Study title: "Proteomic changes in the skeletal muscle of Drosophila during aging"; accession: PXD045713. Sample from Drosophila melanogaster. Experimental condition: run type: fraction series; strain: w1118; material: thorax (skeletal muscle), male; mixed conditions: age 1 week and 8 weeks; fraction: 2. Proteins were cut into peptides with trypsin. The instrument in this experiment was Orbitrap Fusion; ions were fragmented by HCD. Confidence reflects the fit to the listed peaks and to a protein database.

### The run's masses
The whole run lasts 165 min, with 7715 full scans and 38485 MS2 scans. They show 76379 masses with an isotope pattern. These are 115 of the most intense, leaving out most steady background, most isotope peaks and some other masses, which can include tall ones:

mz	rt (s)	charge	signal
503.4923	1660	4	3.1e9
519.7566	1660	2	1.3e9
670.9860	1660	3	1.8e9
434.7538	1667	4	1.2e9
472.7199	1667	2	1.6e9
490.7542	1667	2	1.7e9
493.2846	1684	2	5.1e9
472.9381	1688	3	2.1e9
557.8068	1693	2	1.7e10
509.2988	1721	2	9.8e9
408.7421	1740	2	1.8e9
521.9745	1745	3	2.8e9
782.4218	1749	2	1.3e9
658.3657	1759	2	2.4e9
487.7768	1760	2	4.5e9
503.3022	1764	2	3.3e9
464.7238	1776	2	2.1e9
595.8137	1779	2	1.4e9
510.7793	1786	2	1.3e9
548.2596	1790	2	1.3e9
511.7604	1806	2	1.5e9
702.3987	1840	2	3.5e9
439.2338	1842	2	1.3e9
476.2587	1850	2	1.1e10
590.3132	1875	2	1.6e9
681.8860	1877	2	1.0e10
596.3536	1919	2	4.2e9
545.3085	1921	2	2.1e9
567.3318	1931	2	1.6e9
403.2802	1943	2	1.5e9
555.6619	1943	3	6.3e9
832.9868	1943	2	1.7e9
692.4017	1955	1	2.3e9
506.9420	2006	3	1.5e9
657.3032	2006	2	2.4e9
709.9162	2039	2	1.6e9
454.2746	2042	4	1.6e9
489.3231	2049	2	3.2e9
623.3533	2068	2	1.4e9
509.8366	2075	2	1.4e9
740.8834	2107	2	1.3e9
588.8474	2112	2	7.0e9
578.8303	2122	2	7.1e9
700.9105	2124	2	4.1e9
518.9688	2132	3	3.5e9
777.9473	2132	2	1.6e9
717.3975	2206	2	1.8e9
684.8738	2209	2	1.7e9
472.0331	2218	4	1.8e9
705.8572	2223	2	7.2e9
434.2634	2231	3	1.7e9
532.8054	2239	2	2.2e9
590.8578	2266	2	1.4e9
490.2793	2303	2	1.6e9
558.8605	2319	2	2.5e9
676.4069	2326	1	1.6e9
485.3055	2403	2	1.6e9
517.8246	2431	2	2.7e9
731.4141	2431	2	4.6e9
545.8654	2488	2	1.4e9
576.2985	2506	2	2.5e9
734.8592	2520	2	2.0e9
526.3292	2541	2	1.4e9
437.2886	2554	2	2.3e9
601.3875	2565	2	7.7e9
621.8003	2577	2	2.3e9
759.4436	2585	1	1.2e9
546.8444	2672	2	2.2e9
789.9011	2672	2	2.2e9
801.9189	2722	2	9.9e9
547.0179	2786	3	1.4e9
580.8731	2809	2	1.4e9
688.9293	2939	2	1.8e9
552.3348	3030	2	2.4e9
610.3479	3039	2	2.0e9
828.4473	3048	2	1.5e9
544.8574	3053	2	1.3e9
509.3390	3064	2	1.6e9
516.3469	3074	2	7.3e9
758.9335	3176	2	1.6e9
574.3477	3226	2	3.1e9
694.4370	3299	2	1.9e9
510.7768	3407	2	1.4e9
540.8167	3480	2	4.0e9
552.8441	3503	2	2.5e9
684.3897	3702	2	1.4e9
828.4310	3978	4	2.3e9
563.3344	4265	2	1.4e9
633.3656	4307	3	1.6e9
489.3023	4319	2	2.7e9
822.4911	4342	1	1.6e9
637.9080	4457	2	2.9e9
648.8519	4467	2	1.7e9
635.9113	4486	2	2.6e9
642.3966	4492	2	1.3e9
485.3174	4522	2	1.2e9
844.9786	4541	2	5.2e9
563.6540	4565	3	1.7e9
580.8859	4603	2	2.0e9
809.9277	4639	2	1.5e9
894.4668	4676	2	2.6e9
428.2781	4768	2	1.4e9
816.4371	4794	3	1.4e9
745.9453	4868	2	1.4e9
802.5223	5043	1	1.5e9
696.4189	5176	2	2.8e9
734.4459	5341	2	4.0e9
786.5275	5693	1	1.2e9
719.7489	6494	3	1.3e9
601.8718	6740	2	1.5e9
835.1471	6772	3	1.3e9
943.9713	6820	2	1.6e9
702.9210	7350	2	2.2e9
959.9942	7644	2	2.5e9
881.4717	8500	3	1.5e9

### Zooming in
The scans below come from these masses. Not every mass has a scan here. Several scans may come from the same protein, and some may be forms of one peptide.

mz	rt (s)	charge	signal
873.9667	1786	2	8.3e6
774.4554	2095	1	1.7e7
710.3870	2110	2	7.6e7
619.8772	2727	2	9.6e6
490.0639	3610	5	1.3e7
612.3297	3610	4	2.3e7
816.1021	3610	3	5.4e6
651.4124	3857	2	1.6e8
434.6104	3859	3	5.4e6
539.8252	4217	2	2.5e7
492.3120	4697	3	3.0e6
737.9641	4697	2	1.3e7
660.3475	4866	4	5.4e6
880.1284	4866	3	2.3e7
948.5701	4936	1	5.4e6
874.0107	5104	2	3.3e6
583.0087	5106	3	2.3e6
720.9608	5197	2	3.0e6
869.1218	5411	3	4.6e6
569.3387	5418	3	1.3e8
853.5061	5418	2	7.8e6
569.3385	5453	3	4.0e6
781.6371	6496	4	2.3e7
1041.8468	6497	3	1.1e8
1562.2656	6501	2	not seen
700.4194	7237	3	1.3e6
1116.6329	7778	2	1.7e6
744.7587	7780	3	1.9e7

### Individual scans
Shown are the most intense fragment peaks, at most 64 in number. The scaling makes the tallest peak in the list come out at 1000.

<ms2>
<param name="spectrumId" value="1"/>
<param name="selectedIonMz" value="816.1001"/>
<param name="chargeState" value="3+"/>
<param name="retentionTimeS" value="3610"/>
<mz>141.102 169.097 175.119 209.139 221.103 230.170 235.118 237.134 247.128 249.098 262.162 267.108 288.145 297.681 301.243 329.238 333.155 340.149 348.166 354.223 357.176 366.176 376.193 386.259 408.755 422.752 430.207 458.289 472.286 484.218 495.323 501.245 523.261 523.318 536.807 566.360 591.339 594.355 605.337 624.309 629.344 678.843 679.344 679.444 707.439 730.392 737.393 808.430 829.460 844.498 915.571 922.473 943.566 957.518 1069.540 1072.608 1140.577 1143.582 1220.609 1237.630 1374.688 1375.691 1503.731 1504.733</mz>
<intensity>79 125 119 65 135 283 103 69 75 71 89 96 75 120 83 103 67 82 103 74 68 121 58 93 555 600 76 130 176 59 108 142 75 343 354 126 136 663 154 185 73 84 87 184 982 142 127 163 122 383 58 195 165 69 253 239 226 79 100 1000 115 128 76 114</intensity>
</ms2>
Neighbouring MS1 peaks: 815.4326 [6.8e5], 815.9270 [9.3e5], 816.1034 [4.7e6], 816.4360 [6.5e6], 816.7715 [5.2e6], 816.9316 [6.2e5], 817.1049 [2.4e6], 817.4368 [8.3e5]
Ion assignments:
y1: 175.119
y3: 376.193
y4: 523.261
y5: 624.309
y6: 737.393
y7: 808.430
y8: 922.473
y9: 1069.540
y10: 1140.577
y11: 1237.630
y12: 1374.688
y13: 1503.731
b1: 329.238
b2: 386.259
b3: 523.318
b3^2: 262.162
b4: 594.355
b4^2: 297.681
b5: 707.439
b5^2: 354.223
b6: 844.498
b6^2: 422.752
b7: 943.566
b7^2: 472.286
b8: 1072.608
b8^2: 536.807
b9^2: 605.337
y11-NH3: 1220.609
y12-H2O^2: 678.843
a1: 301.243
a3: 495.323
a4: 566.360
a5: 679.444
a7: 915.571
PA-CO internal: 141.102
PA internal: 169.097
HV-CO internal: 209.139
HP internal: 235.118
HV internal: 237.134
EH-H2O internal: 249.098
EH internal: 267.108
AFN internal: 333.155
HVE-H2O internal: 348.166
HVE internal: 366.176
PAFN internal: 430.207
PAFNA internal: 501.245
whole tag: 230.170
y12-H2O^2 iso1: 679.344
y12 iso1: 1375.691
y13 iso1: 1504.733
Peptide: (tmt)-VGHALHVEHPAFNAITFSNR - very high

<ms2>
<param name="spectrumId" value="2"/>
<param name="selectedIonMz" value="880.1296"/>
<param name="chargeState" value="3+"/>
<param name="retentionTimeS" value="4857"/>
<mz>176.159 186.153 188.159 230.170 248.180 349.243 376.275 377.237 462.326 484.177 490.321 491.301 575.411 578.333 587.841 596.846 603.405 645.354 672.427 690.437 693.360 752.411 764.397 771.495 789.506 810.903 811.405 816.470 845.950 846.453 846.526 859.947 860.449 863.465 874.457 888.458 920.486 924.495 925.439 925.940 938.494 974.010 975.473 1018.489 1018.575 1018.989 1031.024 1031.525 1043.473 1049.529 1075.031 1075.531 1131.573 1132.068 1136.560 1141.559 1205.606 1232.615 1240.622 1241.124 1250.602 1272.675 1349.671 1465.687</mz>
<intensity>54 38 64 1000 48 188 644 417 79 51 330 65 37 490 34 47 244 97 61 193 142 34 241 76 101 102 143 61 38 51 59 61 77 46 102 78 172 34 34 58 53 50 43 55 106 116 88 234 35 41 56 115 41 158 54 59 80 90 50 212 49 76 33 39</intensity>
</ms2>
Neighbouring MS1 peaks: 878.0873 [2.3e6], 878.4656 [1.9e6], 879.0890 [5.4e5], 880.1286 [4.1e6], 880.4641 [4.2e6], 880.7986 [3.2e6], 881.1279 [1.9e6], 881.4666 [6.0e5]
Ion assignments:
y1: 376.275
y2: 491.301
y3: 578.333
y4: 693.360
y5: 764.397
y6: 863.465
y7: 920.486
y8: 1049.529
y9: 1136.560
y10: 1250.602
y11: 1349.671
y13^2: 810.903
y16^2: 925.439
y18^2: 1018.489
y19^2: 1075.031
y20^2: 1131.573
b1: 377.237
b2: 490.321
b3: 603.405
b4: 690.437
b5: 789.506
b6: 846.526
b8: 1018.575
b9^2: 587.841
b10^2: 645.354
b14^2: 859.947
b15^2: 888.458
b18^2: 1031.024
y8-H2O: 1031.525
b4-H2O: 672.427
b5-H2O: 771.495
b10-NH3: 1272.675
a1: 349.243
a2: 462.326
a3: 575.411
precursor-NH3^3: 874.457
whole tag: 230.170
y13^2 iso1: 811.405
b14^2 iso1: 860.449
y16^2 iso1: 925.940
y18^2 iso1: 1018.989
y19^2 iso1: 1075.531
Peptide: (tmt)-FLLSVGGDRDVNSEGVADSDK(tmt) - very high

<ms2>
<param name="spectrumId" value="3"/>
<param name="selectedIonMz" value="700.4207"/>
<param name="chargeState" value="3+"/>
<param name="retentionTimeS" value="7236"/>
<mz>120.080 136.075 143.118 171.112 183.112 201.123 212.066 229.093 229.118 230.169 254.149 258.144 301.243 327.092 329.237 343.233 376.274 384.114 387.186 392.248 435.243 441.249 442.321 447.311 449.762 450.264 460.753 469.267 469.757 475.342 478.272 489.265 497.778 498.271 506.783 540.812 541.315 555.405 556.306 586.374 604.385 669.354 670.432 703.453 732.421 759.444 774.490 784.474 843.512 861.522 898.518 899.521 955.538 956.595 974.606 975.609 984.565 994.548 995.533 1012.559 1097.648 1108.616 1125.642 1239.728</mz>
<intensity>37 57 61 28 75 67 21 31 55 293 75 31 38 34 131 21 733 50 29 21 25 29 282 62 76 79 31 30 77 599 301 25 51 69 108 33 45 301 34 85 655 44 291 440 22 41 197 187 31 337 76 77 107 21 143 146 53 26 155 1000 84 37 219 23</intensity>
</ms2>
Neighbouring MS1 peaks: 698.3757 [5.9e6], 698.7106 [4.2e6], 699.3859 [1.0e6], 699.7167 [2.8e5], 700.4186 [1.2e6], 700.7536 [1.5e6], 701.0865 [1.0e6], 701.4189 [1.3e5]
Ion assignments:
y1: 376.274
y2: 475.342
y3: 604.385
y4: 703.453
y5: 774.490
y6: 861.522
y7: 974.606
b1: 329.237
b2: 442.321
b3: 555.405
b4: 670.432
b5: 784.474
b6: 898.518
b7: 955.538
b8: 1012.559
b9: 1125.642
y3-H2O: 586.374
y6-H2O: 843.512
y7-H2O: 956.595
b8-H2O: 994.548
b8-NH3: 995.533
b9-NH3: 1108.616
a1: 301.243
a8: 984.565
a9: 1097.648
GI-CO internal: 143.118
GI internal: 171.112
LS-H2O internal: 183.112
LS internal: 201.123
NN internal: 229.093
LD internal: 229.118
SAV internal: 258.144
SAVE internal: 387.186
whole tag: 230.169
b6 iso1: 899.521
y7 iso1: 975.609
Peptide: (tmt)-VLLDNNGGILSAVEVK(tmt) - very high

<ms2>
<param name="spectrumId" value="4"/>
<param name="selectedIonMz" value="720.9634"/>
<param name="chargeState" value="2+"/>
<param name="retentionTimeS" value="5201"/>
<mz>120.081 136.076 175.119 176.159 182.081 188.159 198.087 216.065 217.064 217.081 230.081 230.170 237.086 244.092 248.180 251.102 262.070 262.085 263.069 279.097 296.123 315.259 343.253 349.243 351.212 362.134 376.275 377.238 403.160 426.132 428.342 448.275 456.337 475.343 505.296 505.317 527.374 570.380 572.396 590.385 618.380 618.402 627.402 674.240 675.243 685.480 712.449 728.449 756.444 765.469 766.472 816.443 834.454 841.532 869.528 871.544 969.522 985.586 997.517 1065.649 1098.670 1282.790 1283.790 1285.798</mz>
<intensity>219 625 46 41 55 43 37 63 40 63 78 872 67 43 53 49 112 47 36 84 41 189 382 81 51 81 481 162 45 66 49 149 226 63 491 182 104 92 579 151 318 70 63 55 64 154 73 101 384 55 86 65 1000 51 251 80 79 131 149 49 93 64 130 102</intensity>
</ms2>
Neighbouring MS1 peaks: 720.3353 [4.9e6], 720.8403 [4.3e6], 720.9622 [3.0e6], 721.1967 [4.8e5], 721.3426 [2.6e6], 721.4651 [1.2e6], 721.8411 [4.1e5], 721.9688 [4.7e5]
Ion assignments:
y1: 376.275
y2: 475.343
y3: 572.396
y4: 685.480
y6: 871.544
y7: 985.586
y8: 1098.670
b1: 343.253
b2: 456.337
b3: 570.380
b4: 627.402
b5: 756.444
b6: 869.528
b8: 1065.649
a1: 315.259
a2: 428.342
a5: 728.449
a6: 841.532
precursor-NH3^2: 712.449
whole tag: 230.170
Peptide: (tmt)-LINGELPVK(tmt) - very high

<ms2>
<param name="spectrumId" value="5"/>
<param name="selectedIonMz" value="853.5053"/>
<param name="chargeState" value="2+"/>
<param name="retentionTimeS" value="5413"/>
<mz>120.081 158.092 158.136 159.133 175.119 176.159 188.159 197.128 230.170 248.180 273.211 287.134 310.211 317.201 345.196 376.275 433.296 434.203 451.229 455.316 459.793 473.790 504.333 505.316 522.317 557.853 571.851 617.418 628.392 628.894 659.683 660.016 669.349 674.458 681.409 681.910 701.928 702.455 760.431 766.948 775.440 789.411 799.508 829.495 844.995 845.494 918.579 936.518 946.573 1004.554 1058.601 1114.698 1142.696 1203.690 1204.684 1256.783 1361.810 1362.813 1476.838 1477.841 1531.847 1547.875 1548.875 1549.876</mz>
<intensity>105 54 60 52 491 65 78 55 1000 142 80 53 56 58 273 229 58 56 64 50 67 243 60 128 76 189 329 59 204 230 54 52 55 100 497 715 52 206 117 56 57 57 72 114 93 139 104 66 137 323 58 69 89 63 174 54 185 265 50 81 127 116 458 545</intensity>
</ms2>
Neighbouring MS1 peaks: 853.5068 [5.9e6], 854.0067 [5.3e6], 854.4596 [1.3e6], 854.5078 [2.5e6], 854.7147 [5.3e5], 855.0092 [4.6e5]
Ion assignments:
y1: 175.119
y3: 451.229
y6: 760.431
y8: 1004.554
y9: 1361.810
y9^2: 681.409
b1: 345.196
b2: 702.455
b3: 799.508
b4: 946.573
b5^2: 522.317
b6: 1142.696
b6^2: 571.851
b7^2: 628.392
b8^2: 701.928
y1-NH3: 158.092
y2-NH3: 287.134
y3-NH3: 434.203
a1: 317.201
a2: 674.458
a4: 918.579
a6: 1114.698
precursor-NH3^2: 844.995
PVL internal: 310.211
immonium F: 120.081
whole tag: 230.170
b7^2 iso1: 628.894
y9^2 iso1: 681.910
precursor-NH3^2 iso1: 845.494
y9 iso1: 1362.813
Peptide: (tmt)-DK(tmt)PFPVLFER - very high

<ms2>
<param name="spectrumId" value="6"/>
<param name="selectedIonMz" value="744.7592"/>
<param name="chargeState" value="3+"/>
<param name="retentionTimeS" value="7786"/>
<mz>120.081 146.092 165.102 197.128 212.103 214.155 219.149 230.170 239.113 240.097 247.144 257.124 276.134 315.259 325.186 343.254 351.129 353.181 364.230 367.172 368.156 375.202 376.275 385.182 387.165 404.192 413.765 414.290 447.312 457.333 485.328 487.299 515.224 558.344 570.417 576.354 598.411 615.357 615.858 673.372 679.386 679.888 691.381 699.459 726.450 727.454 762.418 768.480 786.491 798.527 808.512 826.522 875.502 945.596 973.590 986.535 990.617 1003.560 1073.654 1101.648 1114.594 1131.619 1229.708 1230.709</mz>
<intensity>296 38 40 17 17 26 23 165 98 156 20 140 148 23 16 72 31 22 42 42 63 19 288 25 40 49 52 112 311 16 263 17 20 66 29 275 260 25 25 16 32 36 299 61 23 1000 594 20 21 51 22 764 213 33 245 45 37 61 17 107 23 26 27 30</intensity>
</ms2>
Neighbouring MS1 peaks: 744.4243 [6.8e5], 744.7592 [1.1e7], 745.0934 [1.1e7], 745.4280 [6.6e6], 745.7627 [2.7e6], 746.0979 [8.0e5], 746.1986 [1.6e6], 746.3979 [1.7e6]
Ion assignments:
y1: 376.275
y2: 447.312
y3: 576.354
y4: 691.381
y5: 762.418
y6: 875.502
y7: 1003.560
y8: 1131.619
b1: 343.254
b2: 414.290
b3: 485.328
b4: 598.411
b5: 727.454
b6: 826.522
b7: 973.590
b8: 1101.648
b9: 1229.708
y3-H2O: 558.344
y4-H2O: 673.372
y7-NH3: 986.535
y8-NH3: 1114.594
b6-H2O: 808.512
a1: 315.259
a3: 457.333
a4: 570.417
a5: 699.459
a6: 798.527
a7: 945.596
a8: 1073.654
VF-CO internal: 219.149
VF internal: 247.144
QQ internal: 257.124
FQ internal: 276.134
VFQ internal: 375.202
QQQ internal: 385.182
FQQ internal: 404.192
immonium F: 120.081
whole tag: 230.170
b9 iso1: 1230.709
Peptide: (tmt)-LAAIEVFQQQIADEAK(tmt) - very high

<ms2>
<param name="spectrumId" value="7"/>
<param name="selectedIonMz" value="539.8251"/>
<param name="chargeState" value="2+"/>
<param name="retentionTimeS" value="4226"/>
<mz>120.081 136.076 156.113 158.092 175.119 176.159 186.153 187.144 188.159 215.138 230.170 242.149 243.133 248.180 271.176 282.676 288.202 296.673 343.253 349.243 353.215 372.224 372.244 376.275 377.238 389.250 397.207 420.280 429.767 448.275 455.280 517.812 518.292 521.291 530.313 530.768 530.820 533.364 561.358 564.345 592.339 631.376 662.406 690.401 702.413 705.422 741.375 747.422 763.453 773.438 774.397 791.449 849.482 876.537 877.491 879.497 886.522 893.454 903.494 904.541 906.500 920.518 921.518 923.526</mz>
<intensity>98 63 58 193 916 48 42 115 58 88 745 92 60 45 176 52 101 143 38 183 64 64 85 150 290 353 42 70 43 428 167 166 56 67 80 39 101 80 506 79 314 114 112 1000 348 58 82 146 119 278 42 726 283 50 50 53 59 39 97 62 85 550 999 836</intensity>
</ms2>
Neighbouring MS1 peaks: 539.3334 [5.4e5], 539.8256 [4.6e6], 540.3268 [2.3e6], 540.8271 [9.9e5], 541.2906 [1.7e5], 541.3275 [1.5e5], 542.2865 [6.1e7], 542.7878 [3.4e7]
Ion assignments:
y1: 175.119
y2: 288.202
y3: 389.250
y4: 518.292
y5: 631.376
y6: 702.413
b1: 377.238
b2: 448.275
b3: 561.358
b4: 690.401
b5: 791.449
y1-NH3: 158.092
y2-NH3: 271.176
y3-NH3: 372.224
b5-H2O: 773.438
b6-H2O: 886.522
a1: 349.243
a2: 420.280
a3: 533.364
a4: 662.406
a5: 763.453
precursor-H2O^2: 530.820
TI-CO internal: 187.144
TI internal: 215.138
LE internal: 243.133
immonium F: 120.081
whole tag: 230.170
Peptide: (tmt)-FALETIR - very high

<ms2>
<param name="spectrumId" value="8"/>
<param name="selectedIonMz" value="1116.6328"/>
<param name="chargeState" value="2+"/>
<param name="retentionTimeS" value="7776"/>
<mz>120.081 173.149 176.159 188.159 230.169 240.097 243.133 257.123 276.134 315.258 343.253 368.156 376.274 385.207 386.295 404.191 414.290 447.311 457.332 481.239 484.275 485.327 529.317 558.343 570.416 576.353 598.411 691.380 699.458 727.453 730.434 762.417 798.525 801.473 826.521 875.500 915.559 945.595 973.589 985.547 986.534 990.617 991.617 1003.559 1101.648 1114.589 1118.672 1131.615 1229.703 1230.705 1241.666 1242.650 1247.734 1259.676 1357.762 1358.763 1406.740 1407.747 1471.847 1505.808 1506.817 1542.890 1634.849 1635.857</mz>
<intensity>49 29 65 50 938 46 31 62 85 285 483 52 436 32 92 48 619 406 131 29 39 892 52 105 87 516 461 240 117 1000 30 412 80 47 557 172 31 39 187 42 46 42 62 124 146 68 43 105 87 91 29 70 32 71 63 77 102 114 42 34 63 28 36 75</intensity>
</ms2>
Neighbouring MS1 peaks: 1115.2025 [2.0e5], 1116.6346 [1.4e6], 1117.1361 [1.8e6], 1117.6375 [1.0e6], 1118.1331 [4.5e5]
Same neutral mass as scan 6, in a different charge state and at about the same time. Recurring here: that scan's y1, y2, y3, y4, y5, y6, y7 and y8.
Ion assignments:
y1: 376.274
y2: 447.311
y3: 576.353
y4: 691.380
y5: 762.417
y6: 875.500
y7: 1003.559
y8: 1131.615
y9: 1259.676
y10: 1406.740
y11: 1505.808
y12: 1634.849
b1: 343.253
b2: 414.290
b3: 485.327
b4: 598.411
b5: 727.453
b6: 826.521
b7: 973.589
b8: 1101.648
b9: 1229.703
b10: 1357.762
y3-H2O: 558.343
y7-H2O: 985.547
y7-NH3: 986.534
y8-NH3: 1114.589
y9-H2O: 1241.666
y9-NH3: 1242.650
a1: 315.258
a2: 386.295
a3: 457.332
a4: 570.416
a5: 699.458
a6: 798.525
a7: 945.595
IE internal: 243.133
QQ internal: 257.123
FQ internal: 276.134
AAIE internal: 385.207
FQQ internal: 404.191
immonium F: 120.081
whole tag: 230.169
b9 iso1: 1230.705
b10 iso1: 1358.763
y10 iso1: 1407.747
y11 iso1: 1506.817
Peptide: (tmt)-LAAIEVFQQQIADEAK(tmt) - very high

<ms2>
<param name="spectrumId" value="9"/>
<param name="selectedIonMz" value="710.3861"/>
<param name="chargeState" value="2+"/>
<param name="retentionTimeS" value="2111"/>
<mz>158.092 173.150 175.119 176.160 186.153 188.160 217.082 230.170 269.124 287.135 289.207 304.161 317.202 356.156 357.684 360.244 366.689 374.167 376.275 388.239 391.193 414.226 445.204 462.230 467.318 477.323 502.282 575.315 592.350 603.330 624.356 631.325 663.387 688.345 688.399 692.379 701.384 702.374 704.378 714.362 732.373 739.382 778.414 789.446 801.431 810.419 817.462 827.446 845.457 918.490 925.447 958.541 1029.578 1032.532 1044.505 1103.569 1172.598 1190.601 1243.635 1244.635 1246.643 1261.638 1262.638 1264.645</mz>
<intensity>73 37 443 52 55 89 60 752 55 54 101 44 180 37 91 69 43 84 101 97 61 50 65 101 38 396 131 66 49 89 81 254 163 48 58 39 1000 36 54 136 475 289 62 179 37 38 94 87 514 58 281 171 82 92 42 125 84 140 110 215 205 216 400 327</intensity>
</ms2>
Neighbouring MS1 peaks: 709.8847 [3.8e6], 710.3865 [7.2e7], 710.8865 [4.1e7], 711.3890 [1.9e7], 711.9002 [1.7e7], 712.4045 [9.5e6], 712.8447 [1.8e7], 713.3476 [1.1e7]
Ion assignments:
y1: 175.119
y2: 304.161
y3: 391.193
y4: 462.230
y5: 575.315
y6: 688.399
y7: 789.446
y8: 918.490
y9: 1032.532
y10: 1103.569
b1: 317.202
b2: 388.239
b3: 502.282
b4: 631.325
b5: 732.373
b6: 845.457
b7: 958.541
b8: 1029.578
y1-NH3: 158.092
y2-NH3: 287.135
y3-NH3: 374.167
y4-NH3: 445.204
b5-H2O: 714.362
b6-H2O: 827.446
a1: 289.207
a2: 360.244
a4: 603.330
a5: 704.378
a6: 817.462
precursor-H2O^2: 701.384
SE internal: 217.082
whole tag: 230.170
Peptide: (tmt)-SANETLIASER - very high

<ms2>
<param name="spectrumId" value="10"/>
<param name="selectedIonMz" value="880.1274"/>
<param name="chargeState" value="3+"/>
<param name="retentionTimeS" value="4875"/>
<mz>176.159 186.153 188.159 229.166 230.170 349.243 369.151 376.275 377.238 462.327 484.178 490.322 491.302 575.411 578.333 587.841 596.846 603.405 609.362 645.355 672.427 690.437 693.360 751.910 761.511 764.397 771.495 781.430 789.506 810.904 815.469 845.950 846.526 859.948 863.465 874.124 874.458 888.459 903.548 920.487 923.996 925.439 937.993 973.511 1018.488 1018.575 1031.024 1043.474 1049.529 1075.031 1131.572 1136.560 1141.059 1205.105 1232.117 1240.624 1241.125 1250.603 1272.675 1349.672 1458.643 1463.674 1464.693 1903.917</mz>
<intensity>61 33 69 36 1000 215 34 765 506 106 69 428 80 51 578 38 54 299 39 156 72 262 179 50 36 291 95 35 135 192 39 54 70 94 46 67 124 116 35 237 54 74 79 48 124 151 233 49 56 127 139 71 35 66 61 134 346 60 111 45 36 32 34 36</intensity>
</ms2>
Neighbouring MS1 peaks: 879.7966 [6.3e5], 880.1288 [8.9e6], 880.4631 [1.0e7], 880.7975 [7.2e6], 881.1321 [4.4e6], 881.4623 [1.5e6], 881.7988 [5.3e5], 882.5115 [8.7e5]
The same precursor as scan 2 and at about the same time. The peaks in common include scan 2's y9, y10, y11, y13^2, y16^2, y18^2, y19^2 and y20^2.
Ion assignments:
y1: 376.275
y2: 491.302
y3: 578.333
y4: 693.360
y5: 764.397
y6: 863.465
y7: 920.487
y8: 1049.529
y9: 1136.560
y10: 1250.603
y11: 1349.672
y12: 1464.693
y13^2: 810.904
y16^2: 925.439
y18^2: 1018.488
y19^2: 1075.031
y20^2: 1131.572
b1: 377.238
b2: 490.322
b3: 603.405
b4: 690.437
b5: 789.506
b6: 846.526
b7: 903.548
b8: 1018.575
b9^2: 587.841
b10^2: 645.355
b12^2: 751.910
b14^2: 859.948
b15^2: 888.459
b16^2: 937.993
b17^2: 973.511
b18^2: 1031.024
b4-H2O: 672.427
b5-H2O: 771.495
b10-NH3: 1272.675
a1: 349.243
a2: 462.327
a3: 575.411
a5: 761.511
precursor-H2O^3: 874.124
precursor-NH3^3: 874.458
whole tag: 230.170
Peptide: (tmt)-FLLSVGGDRDVNSEGVADSDK(tmt) - very high

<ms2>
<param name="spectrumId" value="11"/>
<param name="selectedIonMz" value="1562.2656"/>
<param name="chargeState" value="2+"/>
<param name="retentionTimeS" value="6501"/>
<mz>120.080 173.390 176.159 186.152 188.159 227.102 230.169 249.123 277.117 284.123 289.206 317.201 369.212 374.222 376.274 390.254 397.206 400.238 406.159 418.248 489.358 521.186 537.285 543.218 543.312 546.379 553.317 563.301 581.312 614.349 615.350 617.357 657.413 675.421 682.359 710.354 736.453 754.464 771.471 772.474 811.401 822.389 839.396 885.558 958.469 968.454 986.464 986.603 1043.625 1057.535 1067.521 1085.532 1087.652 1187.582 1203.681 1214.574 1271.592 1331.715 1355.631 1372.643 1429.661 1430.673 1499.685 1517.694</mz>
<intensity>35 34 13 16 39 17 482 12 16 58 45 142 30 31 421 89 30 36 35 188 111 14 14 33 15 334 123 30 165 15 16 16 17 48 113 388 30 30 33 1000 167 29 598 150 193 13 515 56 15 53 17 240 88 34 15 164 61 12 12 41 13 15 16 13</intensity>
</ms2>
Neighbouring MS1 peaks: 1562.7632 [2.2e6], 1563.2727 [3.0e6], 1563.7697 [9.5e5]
Ion assignments:
y1: 376.274
y2: 489.358
y3: 546.379
y4: 675.421
y5: 772.474
y6: 885.558
y7: 986.603
y8: 1087.652
y10: 1331.715
b1: 317.201
b2: 418.248
b3: 581.312
b4: 710.354
b5: 839.396
b6: 986.464
b7: 1085.532
b8: 1214.574
b9: 1271.592
b10: 1372.643
b11: 1429.661
y4-H2O: 657.413
y5-H2O: 754.464
b2-H2O: 400.238
b3-H2O: 563.301
b6-H2O: 968.454
b7-H2O: 1067.521
a1: 289.206
a2: 390.254
a3: 553.317
a4: 682.359
a5: 811.401
a6: 958.469
a7: 1057.535
PE internal: 227.102
EF-CO internal: 249.123
EF internal: 277.117
PEG internal: 284.123
LPEG internal: 397.206
EEF internal: 406.159
FEED internal: 521.186
immonium F: 120.080
whole tag: 230.169
b11 iso1: 1430.673
Peptide: (tmt)-STYEEFVEGTGSFEEDTTLPEGLK(tmt) - very high

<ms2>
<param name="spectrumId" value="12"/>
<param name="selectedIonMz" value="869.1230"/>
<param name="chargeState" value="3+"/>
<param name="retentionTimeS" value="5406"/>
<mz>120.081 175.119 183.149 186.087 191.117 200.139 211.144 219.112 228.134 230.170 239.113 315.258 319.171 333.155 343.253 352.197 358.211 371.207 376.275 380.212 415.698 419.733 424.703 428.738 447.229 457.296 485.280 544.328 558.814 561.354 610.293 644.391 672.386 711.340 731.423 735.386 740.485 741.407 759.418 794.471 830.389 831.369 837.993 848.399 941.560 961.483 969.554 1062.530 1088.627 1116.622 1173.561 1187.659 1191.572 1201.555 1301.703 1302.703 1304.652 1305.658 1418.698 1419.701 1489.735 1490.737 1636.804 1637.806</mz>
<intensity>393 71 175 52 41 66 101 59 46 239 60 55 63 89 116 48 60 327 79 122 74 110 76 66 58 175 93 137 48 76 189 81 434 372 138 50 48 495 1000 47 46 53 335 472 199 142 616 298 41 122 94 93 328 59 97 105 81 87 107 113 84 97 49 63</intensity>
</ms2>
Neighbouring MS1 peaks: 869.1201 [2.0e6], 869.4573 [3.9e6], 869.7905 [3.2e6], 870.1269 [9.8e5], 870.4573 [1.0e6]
Ion assignments:
y1: 175.119
y3: 319.171
y4: 447.229
y5: 610.293
y6: 711.340
y7: 848.399
y7^2: 424.703
y8: 961.483
y9: 1062.530
y10: 1191.572
y11: 1304.652
y12: 1418.698
y13: 1489.735
y14: 1636.804
b1: 343.253
b2: 457.296
b3: 544.328
b4: 672.386
b5: 759.418
b7: 969.554
b8: 1116.622
b9: 1187.659
b10: 1301.703
y7-H2O: 830.389
y7-NH3: 831.369
y7-H2O^2: 415.698
y10-H2O: 1173.561
b5-H2O: 741.407
a1: 315.258
a4: 644.391
a5: 731.423
a7: 941.560
a8: 1088.627
PI-CO internal: 183.149
AN internal: 186.087
FA-CO internal: 191.117
NI-CO internal: 200.139
PI internal: 211.144
FA internal: 219.112
NI internal: 228.134
HT internal: 239.113
FAN internal: 333.155
TIH internal: 352.197
PIF internal: 358.211
immonium F: 120.081
whole tag: 230.170
b10 iso1: 1302.703
y11 iso1: 1305.658
y12 iso1: 1419.701
y13 iso1: 1490.737
y14 iso1: 1637.806
Peptide: (tmt)-LNSQSPIFANIETIHTYQGSR - very high

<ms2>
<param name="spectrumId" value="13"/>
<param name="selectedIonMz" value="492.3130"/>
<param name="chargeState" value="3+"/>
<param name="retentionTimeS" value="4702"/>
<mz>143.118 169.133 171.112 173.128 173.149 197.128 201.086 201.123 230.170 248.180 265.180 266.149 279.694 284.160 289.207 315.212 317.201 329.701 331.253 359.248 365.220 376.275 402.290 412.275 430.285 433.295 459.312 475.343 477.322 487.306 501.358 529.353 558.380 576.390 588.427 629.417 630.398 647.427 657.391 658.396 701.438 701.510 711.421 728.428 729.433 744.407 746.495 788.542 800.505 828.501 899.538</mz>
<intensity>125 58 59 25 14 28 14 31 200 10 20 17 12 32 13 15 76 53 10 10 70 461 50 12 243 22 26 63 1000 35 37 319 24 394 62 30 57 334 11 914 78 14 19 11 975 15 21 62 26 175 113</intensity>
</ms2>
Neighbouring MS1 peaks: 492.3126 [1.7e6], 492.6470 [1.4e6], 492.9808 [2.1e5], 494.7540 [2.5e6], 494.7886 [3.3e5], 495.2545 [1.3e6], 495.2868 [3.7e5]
Ion assignments:
y1: 376.275
y2: 477.322
y3: 576.390
y4: 647.427
y5: 746.495
b1: 317.201
b2: 430.285
b3: 529.353
b4: 658.396
b5: 729.433
b6: 828.501
b7: 899.538
y1-NH3: 359.248
y2-H2O: 459.312
y3-H2O: 558.380
y3-H2O^2: 279.694
y4-H2O: 629.417
y4-NH3: 630.398
y4-H2O^2: 315.212
y6-NH3: 800.505
b2-H2O: 412.275
b5-H2O: 711.421
a1: 289.207
a2: 402.290
a3: 501.358
a5: 701.438
AV-CO internal: 143.118
AV internal: 171.112
VT-CO internal: 173.128
EA internal: 201.086
VT internal: 201.123
whole tag: 230.170
Peptide: (tmt)-SLVEAVAVTK(tmt) - very high

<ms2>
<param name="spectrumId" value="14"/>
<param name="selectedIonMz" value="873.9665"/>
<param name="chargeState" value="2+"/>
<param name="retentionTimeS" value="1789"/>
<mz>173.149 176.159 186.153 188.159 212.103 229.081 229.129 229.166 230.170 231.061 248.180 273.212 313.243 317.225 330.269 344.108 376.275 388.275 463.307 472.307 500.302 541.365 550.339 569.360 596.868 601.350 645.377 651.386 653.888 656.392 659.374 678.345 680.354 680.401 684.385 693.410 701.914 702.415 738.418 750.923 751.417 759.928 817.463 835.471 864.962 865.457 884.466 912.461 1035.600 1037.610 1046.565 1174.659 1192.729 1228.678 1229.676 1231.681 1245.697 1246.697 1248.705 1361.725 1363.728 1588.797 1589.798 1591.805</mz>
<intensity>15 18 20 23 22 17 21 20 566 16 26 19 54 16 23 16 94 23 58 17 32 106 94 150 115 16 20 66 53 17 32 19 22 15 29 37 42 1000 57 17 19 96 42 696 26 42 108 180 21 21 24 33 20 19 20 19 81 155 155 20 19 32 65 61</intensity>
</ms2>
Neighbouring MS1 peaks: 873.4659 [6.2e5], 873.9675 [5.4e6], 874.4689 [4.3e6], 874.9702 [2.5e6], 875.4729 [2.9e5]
Ion assignments:
y1: 376.275
y2: 463.307
y3: 550.339
y4: 651.386
y5: 738.418
y6: 835.471
y7: 1192.729
y7^2: 596.868
y8^2: 653.888
y9^2: 702.415
y10^2: 759.928
b2: 229.081
b3: 344.108
b6: 912.461
y6-H2O: 817.463
y8-NH3^2: 645.377
y9-H2O^2: 693.410
y10-H2O^2: 750.923
y10-NH3^2: 751.417
a6: 884.466
precursor-H2O^2: 864.962
precursor-NH3^2: 865.457
PN internal: 212.103
DD internal: 231.061
NK(tmt) internal: 472.307
PNK(tmt) internal: 569.360
NK(tmt)PS internal: 656.392
DPNK(tmt) internal: 684.385
whole tag: 230.170
Peptide: (ac)-ADDPNK(tmt)PSTSSK(tmt) - very high

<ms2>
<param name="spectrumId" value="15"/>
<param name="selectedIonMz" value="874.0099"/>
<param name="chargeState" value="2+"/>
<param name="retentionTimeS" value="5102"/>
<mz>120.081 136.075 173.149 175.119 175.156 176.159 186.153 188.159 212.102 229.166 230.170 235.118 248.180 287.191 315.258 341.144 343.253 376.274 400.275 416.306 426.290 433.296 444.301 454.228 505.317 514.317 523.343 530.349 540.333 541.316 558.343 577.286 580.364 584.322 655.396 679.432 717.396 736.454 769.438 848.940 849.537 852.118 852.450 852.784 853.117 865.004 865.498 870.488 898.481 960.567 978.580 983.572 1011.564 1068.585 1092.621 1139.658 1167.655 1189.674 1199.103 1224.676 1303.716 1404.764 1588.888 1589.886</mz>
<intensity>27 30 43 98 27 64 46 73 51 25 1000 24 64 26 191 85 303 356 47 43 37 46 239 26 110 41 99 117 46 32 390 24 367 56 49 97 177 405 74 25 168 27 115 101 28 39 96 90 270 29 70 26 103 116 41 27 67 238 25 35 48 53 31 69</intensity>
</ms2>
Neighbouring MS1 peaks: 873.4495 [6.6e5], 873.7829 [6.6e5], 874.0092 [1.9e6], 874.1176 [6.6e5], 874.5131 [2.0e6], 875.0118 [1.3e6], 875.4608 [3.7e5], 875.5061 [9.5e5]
Ion assignments:
y1: 376.274
y2: 523.343
y3: 580.364
y4: 679.432
y5: 736.454
y6: 849.537
y7: 978.580
y8: 1092.621
y9: 1189.674
y10: 1303.716
y11: 1404.764
b1: 343.253
b2: 444.301
b3: 558.343
b4: 655.396
b5: 769.438
b6: 898.481
b7: 1011.564
b8: 1068.585
b9: 1167.655
b10: 1224.676
y7-H2O: 960.567
b2-H2O: 426.290
b3-H2O: 540.333
b3-NH3: 541.316
a1: 315.258
a2: 416.306
a3: 530.349
a6: 870.488
a7: 983.572
a9: 1139.658
precursor-H2O^2: 865.004
precursor-NH3^2: 865.498
NP internal: 212.102
PNE internal: 341.144
PNEI internal: 454.228
immonium F: 120.081
whole tag: 230.170
Peptide: (tmt)-LTNPNEIGVGFK(tmt) - very high

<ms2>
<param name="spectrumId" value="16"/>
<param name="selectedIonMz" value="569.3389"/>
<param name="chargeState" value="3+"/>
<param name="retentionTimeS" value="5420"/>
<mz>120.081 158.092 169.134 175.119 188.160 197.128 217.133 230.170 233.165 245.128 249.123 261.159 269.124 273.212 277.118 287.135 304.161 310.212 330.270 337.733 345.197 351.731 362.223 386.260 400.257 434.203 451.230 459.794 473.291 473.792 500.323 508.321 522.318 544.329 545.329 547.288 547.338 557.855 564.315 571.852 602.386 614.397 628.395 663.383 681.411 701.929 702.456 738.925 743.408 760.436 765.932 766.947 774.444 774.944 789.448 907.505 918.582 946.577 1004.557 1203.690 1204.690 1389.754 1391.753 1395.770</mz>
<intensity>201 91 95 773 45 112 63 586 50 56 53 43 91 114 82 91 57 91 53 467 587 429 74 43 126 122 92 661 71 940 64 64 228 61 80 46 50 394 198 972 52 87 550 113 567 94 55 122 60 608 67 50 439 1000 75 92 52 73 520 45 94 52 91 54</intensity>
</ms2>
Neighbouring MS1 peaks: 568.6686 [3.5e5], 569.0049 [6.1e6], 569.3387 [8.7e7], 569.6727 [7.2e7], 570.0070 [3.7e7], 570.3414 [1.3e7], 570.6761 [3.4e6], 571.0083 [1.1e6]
Same neutral mass as scan 5, in a different charge state and at about the same time. The peaks in common include that scan's b6^2, b7^2, b8^2, y1, y3, y6, y8 and y9^2.
Ion assignments:
y1: 175.119
y2: 304.161
y3: 451.230
y4: 564.315
y5: 663.383
y6: 760.436
y7: 907.505
y8: 1004.557
y9^2: 681.411
b1: 345.197
b2: 702.456
b2^2: 351.731
b3^2: 400.257
b4: 946.577
b4^2: 473.792
b5^2: 522.318
b6^2: 571.852
b7^2: 628.395
b8^2: 701.929
y1-NH3: 158.092
y2-NH3: 287.135
y3-NH3: 434.203
y4-NH3: 547.288
y6-NH3: 743.408
a4: 918.582
PV-CO internal: 169.134
PV internal: 197.128
PF-CO internal: 217.133
LF-CO internal: 233.165
PF internal: 245.128
FE-CO internal: 249.123
LF internal: 261.159
FE internal: 277.118
PVL internal: 310.212
K(tmt)PF internal: 602.386
immonium F: 120.081
whole tag: 230.170
Peptide: (tmt)-DK(tmt)PFPVLFER - very high

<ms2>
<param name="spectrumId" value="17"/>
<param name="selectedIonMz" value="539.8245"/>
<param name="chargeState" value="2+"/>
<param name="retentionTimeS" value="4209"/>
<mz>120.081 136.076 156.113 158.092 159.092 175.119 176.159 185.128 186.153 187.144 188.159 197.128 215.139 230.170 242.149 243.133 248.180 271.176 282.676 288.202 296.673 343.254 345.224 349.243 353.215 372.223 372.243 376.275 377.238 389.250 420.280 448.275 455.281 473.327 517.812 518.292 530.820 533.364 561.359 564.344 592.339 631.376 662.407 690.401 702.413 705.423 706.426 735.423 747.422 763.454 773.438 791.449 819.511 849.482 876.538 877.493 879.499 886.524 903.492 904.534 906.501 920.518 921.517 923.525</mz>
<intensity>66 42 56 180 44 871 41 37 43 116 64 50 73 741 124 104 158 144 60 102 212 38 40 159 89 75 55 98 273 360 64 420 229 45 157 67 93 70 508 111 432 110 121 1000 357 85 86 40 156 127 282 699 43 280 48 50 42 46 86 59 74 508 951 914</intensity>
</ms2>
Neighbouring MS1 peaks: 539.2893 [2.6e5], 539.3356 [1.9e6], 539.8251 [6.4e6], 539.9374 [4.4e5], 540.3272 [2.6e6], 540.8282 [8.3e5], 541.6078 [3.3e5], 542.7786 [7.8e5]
Same precursor as scan 7 and at about the same time. Shared peaks include that scan's b4, b5, y1, y2, y3, y4, y5 and y6.
Ion assignments:
y1: 175.119
y2: 288.202
y3: 389.250
y4: 518.292
y5: 631.376
y6: 702.413
b1: 377.238
b2: 448.275
b3: 561.359
b4: 690.401
b5: 791.449
b6: 904.534
y1-NH3: 158.092
y2-NH3: 271.176
y3-NH3: 372.223
b5-H2O: 773.438
b6-H2O: 886.524
a1: 349.243
a2: 420.280
a3: 533.364
a4: 662.407
a5: 763.454
a6: 876.538
precursor-H2O^2: 530.820
AL internal: 185.128
TI-CO internal: 187.144
TI-H2O internal: 197.128
TI internal: 215.139
LE internal: 243.133
immonium F: 120.081
whole tag: 230.170
Peptide: (tmt)-FALETIR - very high

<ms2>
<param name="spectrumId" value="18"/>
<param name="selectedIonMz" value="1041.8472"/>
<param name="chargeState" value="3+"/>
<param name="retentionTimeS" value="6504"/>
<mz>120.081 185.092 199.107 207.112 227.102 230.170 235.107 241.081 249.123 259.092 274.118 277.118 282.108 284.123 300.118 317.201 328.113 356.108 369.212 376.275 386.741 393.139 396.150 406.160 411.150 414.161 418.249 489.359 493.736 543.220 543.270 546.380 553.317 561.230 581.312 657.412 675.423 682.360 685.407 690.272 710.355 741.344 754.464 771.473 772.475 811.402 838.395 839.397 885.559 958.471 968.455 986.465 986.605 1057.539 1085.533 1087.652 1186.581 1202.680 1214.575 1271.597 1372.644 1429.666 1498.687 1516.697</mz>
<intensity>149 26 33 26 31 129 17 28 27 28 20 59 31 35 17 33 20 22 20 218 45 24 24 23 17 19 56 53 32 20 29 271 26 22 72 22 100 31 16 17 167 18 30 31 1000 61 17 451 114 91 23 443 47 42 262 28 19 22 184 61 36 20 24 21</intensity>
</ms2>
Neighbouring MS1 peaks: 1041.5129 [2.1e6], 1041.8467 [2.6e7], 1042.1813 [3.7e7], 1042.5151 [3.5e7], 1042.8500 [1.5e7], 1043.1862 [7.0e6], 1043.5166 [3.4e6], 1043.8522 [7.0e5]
Same neutral mass as scan 11, at another charge and at about the same time. Shared peaks include that scan's y1, y2, y3, y4, y5, y6, y7 and y8.
Ion assignments:
y1: 376.275
y2: 489.359
y3: 546.380
y4: 675.423
y5: 772.475
y5^2: 386.741
y6: 885.559
y7: 986.605
y8: 1087.652
y9: 1202.680
b1: 317.201
b2: 418.249
b3: 581.312
b4: 710.355
b5: 839.397
b6: 986.465
b7: 1085.533
b8: 1214.575
b9: 1271.597
b10: 1372.644
b11: 1429.666
b12: 1516.697
y4-H2O: 657.412
y5-H2O: 754.464
b6-H2O: 968.455
b12-H2O: 1498.687
a3: 553.317
a4: 682.360
a5: 811.402
a6: 958.471
a7: 1057.539
a8: 1186.581
PE-CO internal: 199.107
SF-CO internal: 207.112
PE internal: 227.102
SF internal: 235.107
EE-H2O internal: 241.081
EF-CO internal: 249.123
EE internal: 259.092
EF internal: 277.118
PEG internal: 284.123
EEF internal: 406.160
immonium F: 120.081
whole tag: 230.170
Peptide: (tmt)-STYEEFVEGTGSFEEDTTLPEGLK(tmt) - very high

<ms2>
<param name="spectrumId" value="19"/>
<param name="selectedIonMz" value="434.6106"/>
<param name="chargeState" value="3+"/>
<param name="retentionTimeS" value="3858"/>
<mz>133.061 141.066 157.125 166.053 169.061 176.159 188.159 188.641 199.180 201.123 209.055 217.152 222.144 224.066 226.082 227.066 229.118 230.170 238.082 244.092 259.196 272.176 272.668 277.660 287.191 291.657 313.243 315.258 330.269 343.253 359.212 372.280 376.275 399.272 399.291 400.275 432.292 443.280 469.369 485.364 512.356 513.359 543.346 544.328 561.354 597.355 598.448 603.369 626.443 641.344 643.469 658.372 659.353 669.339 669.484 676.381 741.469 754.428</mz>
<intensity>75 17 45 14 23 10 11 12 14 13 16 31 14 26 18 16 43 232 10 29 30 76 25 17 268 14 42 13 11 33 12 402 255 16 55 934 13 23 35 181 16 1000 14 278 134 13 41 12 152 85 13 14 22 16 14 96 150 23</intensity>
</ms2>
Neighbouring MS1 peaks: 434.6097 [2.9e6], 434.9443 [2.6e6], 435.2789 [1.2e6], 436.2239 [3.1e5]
Ion assignments:
y1: 376.275
y1^2: 188.641
y3: 561.354
y4: 676.381
b1: 343.253
b2: 400.275
b3: 513.359
b4: 626.443
b5: 741.469
y3-H2O: 543.346
y3-NH3: 544.328
y3-NH3^2: 272.668
y4-H2O: 658.372
y4-NH3: 659.353
a1: 315.258
a2: 372.280
a3: 485.364
a4: 598.448
LD-CO internal: 201.123
LD internal: 229.118
whole tag: 230.170
Peptide: (tmt)-IGLLDNAK(tmt) - high

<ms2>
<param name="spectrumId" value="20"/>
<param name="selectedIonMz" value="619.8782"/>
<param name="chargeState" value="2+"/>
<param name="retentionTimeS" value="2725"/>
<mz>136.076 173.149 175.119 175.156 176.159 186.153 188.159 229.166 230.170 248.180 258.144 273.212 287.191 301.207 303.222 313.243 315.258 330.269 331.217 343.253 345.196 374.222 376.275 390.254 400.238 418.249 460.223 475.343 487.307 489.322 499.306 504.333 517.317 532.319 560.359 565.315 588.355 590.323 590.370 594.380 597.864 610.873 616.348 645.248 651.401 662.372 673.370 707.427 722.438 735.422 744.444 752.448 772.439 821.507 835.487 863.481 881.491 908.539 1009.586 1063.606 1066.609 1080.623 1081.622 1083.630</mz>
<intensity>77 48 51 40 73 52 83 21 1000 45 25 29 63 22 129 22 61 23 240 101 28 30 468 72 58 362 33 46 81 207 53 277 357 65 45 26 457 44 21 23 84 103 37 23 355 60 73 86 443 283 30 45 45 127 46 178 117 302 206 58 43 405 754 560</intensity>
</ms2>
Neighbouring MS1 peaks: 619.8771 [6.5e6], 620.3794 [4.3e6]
Ion assignments:
y1: 376.275
y2: 504.333
y3: 651.401
y4: 722.438
y5: 821.507
y6: 908.539
b1: 331.217
b2: 418.249
b3: 517.317
b4: 588.355
b5: 735.422
b6: 863.481
y2-NH3: 487.307
b2-H2O: 400.238
b3-H2O: 499.306
a1: 303.222
a2: 390.254
a3: 489.322
a4: 560.359
a5: 707.427
a6: 835.487
precursor-H2O^2: 610.873
SVA internal: 258.144
whole tag: 230.170
Peptide: (tmt)-TSVAFQK(tmt) - very high

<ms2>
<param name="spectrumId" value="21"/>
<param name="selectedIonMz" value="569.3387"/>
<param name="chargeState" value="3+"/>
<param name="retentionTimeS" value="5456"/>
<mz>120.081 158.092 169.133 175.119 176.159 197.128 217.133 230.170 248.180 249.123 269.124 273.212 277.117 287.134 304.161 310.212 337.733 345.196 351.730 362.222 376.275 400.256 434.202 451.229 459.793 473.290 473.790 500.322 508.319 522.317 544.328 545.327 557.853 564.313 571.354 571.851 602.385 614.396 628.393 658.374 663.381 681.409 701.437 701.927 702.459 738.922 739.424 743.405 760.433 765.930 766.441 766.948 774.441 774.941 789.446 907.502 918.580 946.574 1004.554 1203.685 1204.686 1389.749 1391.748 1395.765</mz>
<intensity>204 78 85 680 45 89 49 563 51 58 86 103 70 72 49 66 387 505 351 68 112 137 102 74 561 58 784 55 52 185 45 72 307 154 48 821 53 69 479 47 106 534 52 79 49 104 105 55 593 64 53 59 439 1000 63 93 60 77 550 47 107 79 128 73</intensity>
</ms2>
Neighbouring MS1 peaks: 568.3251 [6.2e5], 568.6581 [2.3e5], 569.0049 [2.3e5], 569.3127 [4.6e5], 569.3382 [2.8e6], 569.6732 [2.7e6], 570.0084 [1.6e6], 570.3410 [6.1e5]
The same precursor as scan 16. Recurring here: that scan's y2, y3, y4, y5, y6, y7, y8 and y9^2.
Ion assignments:
y1: 175.119
y2: 304.161
y3: 451.229
y4: 564.313
y5: 663.381
y6: 760.433
y7: 907.502
y8: 1004.554
y9^2: 681.409
b1: 345.196
b2: 702.459
b2^2: 351.730
b3^2: 400.256
b4: 946.574
b4^2: 473.790
b5^2: 522.317
b6^2: 571.851
b7^2: 628.393
b8^2: 701.927
b9^2: 766.441
y1-NH3: 158.092
y2-NH3: 287.134
y3-NH3: 434.202
y6-NH3: 743.405
a4: 918.580
PV-CO internal: 169.133
PV internal: 197.128
FE-CO internal: 249.123
FE internal: 277.117
PVL internal: 310.212
K(tmt)PF internal: 602.385
immonium F: 120.081
whole tag: 230.170
b9^2 iso1: 766.948
Peptide: (tmt)-DK(tmt)PFPVLFER - very high

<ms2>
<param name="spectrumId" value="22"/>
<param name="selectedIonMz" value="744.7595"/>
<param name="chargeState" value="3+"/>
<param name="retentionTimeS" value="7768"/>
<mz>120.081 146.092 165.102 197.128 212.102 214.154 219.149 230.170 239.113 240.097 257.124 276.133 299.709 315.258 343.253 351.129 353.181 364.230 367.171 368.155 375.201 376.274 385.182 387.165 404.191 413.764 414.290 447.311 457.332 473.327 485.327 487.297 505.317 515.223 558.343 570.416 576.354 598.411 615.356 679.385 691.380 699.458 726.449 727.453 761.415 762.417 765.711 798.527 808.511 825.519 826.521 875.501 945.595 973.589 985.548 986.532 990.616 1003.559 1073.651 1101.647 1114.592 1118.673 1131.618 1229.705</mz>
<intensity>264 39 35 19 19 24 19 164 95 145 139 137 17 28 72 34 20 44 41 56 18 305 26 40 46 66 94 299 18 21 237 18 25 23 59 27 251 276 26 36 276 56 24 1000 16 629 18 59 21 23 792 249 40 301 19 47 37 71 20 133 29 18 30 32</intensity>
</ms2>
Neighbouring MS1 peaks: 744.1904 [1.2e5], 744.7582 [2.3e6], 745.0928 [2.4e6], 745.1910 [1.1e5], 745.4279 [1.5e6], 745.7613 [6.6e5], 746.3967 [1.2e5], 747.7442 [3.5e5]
Same precursor as scan 6 and at about the same time. Shared peaks include scan 6's y1, y2, y3, y4, y5, y6, y7 and y8.
Ion assignments:
y1: 376.274
y2: 447.311
y3: 576.354
y4: 691.380
y5: 762.417
y6: 875.501
y7: 1003.559
y8: 1131.618
b1: 343.253
b2: 414.290
b3: 485.327
b4: 598.411
b5: 727.453
b6: 826.521
b7: 973.589
b8: 1101.647
b9: 1229.705
y3-H2O: 558.343
y7-H2O: 985.548
y7-NH3: 986.532
y8-NH3: 1114.592
b6-H2O: 808.511
a1: 315.258
a3: 457.332
a4: 570.416
a5: 699.458
a6: 798.527
a7: 945.595
a8: 1073.651
QQ internal: 257.124
FQ internal: 276.133
VFQ internal: 375.201
QQQ internal: 385.182
FQQ internal: 404.191
immonium F: 120.081
whole tag: 230.170
Peptide: (tmt)-LAAIEVFQQQIADEAK(tmt) - very high

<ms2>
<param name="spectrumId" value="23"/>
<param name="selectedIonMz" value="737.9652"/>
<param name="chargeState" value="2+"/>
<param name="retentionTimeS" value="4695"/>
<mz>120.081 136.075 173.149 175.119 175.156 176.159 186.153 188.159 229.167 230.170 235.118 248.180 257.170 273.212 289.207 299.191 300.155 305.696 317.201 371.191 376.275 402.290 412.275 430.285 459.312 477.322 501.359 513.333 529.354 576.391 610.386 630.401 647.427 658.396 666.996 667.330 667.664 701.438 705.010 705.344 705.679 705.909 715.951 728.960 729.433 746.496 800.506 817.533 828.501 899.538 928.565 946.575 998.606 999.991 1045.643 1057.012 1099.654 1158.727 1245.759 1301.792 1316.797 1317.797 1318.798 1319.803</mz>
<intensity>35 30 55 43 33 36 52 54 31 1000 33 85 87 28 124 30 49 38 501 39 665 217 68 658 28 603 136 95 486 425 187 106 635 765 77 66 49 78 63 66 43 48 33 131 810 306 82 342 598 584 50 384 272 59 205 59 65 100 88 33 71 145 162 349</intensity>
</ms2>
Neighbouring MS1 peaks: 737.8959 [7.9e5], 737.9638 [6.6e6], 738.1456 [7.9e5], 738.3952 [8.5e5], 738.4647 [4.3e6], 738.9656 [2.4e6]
Same neutral mass as scan 13, in a different charge state and at about the same time. The peaks in common include scan 13's b5, b6, b7, y1, y2, y3, y4 and y5.
Ion assignments:
y1: 376.275
y2: 477.322
y3: 576.391
y4: 647.427
y5: 746.496
y6: 817.533
y7: 946.575
y8: 1045.643
y9: 1158.727
b1: 317.201
b2: 430.285
b3: 529.354
b4: 658.396
b5: 729.433
b6: 828.501
b7: 899.538
b8: 998.606
b9: 1099.654
y2-H2O: 459.312
y4-NH3: 630.401
y6-NH3: 800.506
y7-H2O: 928.565
b2-H2O: 412.275
a1: 289.207
a2: 402.290
a3: 501.359
a5: 701.438
precursor-H2O^2: 728.960
VEA internal: 300.155
EAVA internal: 371.191
whole tag: 230.170
Peptide: (tmt)-SLVEAVAVTK(tmt) - very high

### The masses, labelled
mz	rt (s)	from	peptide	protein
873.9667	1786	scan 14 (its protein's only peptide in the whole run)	(ac)-ADDPNK(tmt)PSTSSK(tmt)	RE31204p (Q7JR99) (rests on one peptide)
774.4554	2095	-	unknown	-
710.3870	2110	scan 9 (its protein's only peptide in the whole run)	(tmt)-SANETLIASER	Sdb (rests on one peptide)
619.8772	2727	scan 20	(tmt)-TSVAFQK(tmt)	prod
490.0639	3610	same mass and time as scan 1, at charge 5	(tmt)-VGHALHVEHPAFNAITFSNR	Phyhd1
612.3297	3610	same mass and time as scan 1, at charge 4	(tmt)-VGHALHVEHPAFNAITFSNR	Phyhd1
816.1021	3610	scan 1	(tmt)-VGHALHVEHPAFNAITFSNR	Phyhd1
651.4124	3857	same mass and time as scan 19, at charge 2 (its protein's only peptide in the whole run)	(tmt)-IGLLDNAK(tmt)	Myo81F (rests on one peptide)
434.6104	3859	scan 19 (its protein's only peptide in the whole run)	(tmt)-IGLLDNAK(tmt)	Myo81F (rests on one peptide)
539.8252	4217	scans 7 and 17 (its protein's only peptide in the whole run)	(tmt)-FALETIR	T3dh (rests on one peptide)
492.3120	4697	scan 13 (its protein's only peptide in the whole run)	(tmt)-SLVEAVAVTK(tmt)	mRpL42 (rests on one peptide)
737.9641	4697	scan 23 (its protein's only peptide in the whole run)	(tmt)-SLVEAVAVTK(tmt)	mRpL42 (rests on one peptide)
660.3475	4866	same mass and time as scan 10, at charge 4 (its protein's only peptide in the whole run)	(tmt)-FLLSVGGDRDVNSEGVADSDK(tmt)	Idgf5 (rests on one peptide)
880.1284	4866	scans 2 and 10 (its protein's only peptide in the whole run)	(tmt)-FLLSVGGDRDVNSEGVADSDK(tmt)	Idgf5 (rests on one peptide)
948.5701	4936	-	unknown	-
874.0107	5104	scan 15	(tmt)-LTNPNEIGVGFK(tmt)	Afg3l2
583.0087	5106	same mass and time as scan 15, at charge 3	(tmt)-LTNPNEIGVGFK(tmt)	Afg3l2
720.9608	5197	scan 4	(tmt)-LINGELPVK(tmt)	prod
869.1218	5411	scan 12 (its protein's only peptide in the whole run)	(tmt)-LNSQSPIFANIETIHTYQGSR	LBR (rests on one peptide)
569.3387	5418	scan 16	(tmt)-DK(tmt)PFPVLFER	Phyhd1
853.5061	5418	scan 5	(tmt)-DK(tmt)PFPVLFER	Phyhd1
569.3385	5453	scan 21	(tmt)-DK(tmt)PFPVLFER	Phyhd1
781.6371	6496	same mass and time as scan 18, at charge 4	(tmt)-STYEEFVEGTGSFEEDTTLPEGLK(tmt)	Afg3l2
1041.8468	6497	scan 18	(tmt)-STYEEFVEGTGSFEEDTTLPEGLK(tmt)	Afg3l2
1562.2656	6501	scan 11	(tmt)-STYEEFVEGTGSFEEDTTLPEGLK(tmt)	Afg3l2
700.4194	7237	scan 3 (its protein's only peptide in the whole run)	(tmt)-VLLDNNGGILSAVEVK(tmt)	PNUTS (rests on one peptide)
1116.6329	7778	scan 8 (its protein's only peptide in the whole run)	(tmt)-LAAIEVFQQQIADEAK(tmt)	nwk (rests on one peptide)
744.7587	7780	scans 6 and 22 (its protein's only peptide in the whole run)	(tmt)-LAAIEVFQQQIADEAK(tmt)	nwk (rests on one peptide)

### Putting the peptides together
- Scans 1, 5, 16 and 21: 2 peptides of Phytanoyl-CoA dioxygenase domain containing 1 (Phyhd1, Q9VGY8). These scans cover residues 96-115 and 277-286 of its 288 residues.
- Scans 4 and 20: 2 peptides of Regulatory protein zeste (prod, Q7JNE1). These scans cover residues 140-146 and 248-256 of its 346 residues.
- Scans 11, 15 and 18: 2 peptides of AFG3 like matrix AAA peptidase subunit 2, isoform A (Afg3l2, Q8T4G5). These scans cover residues 317-328 and 772-795 of its 826 residues.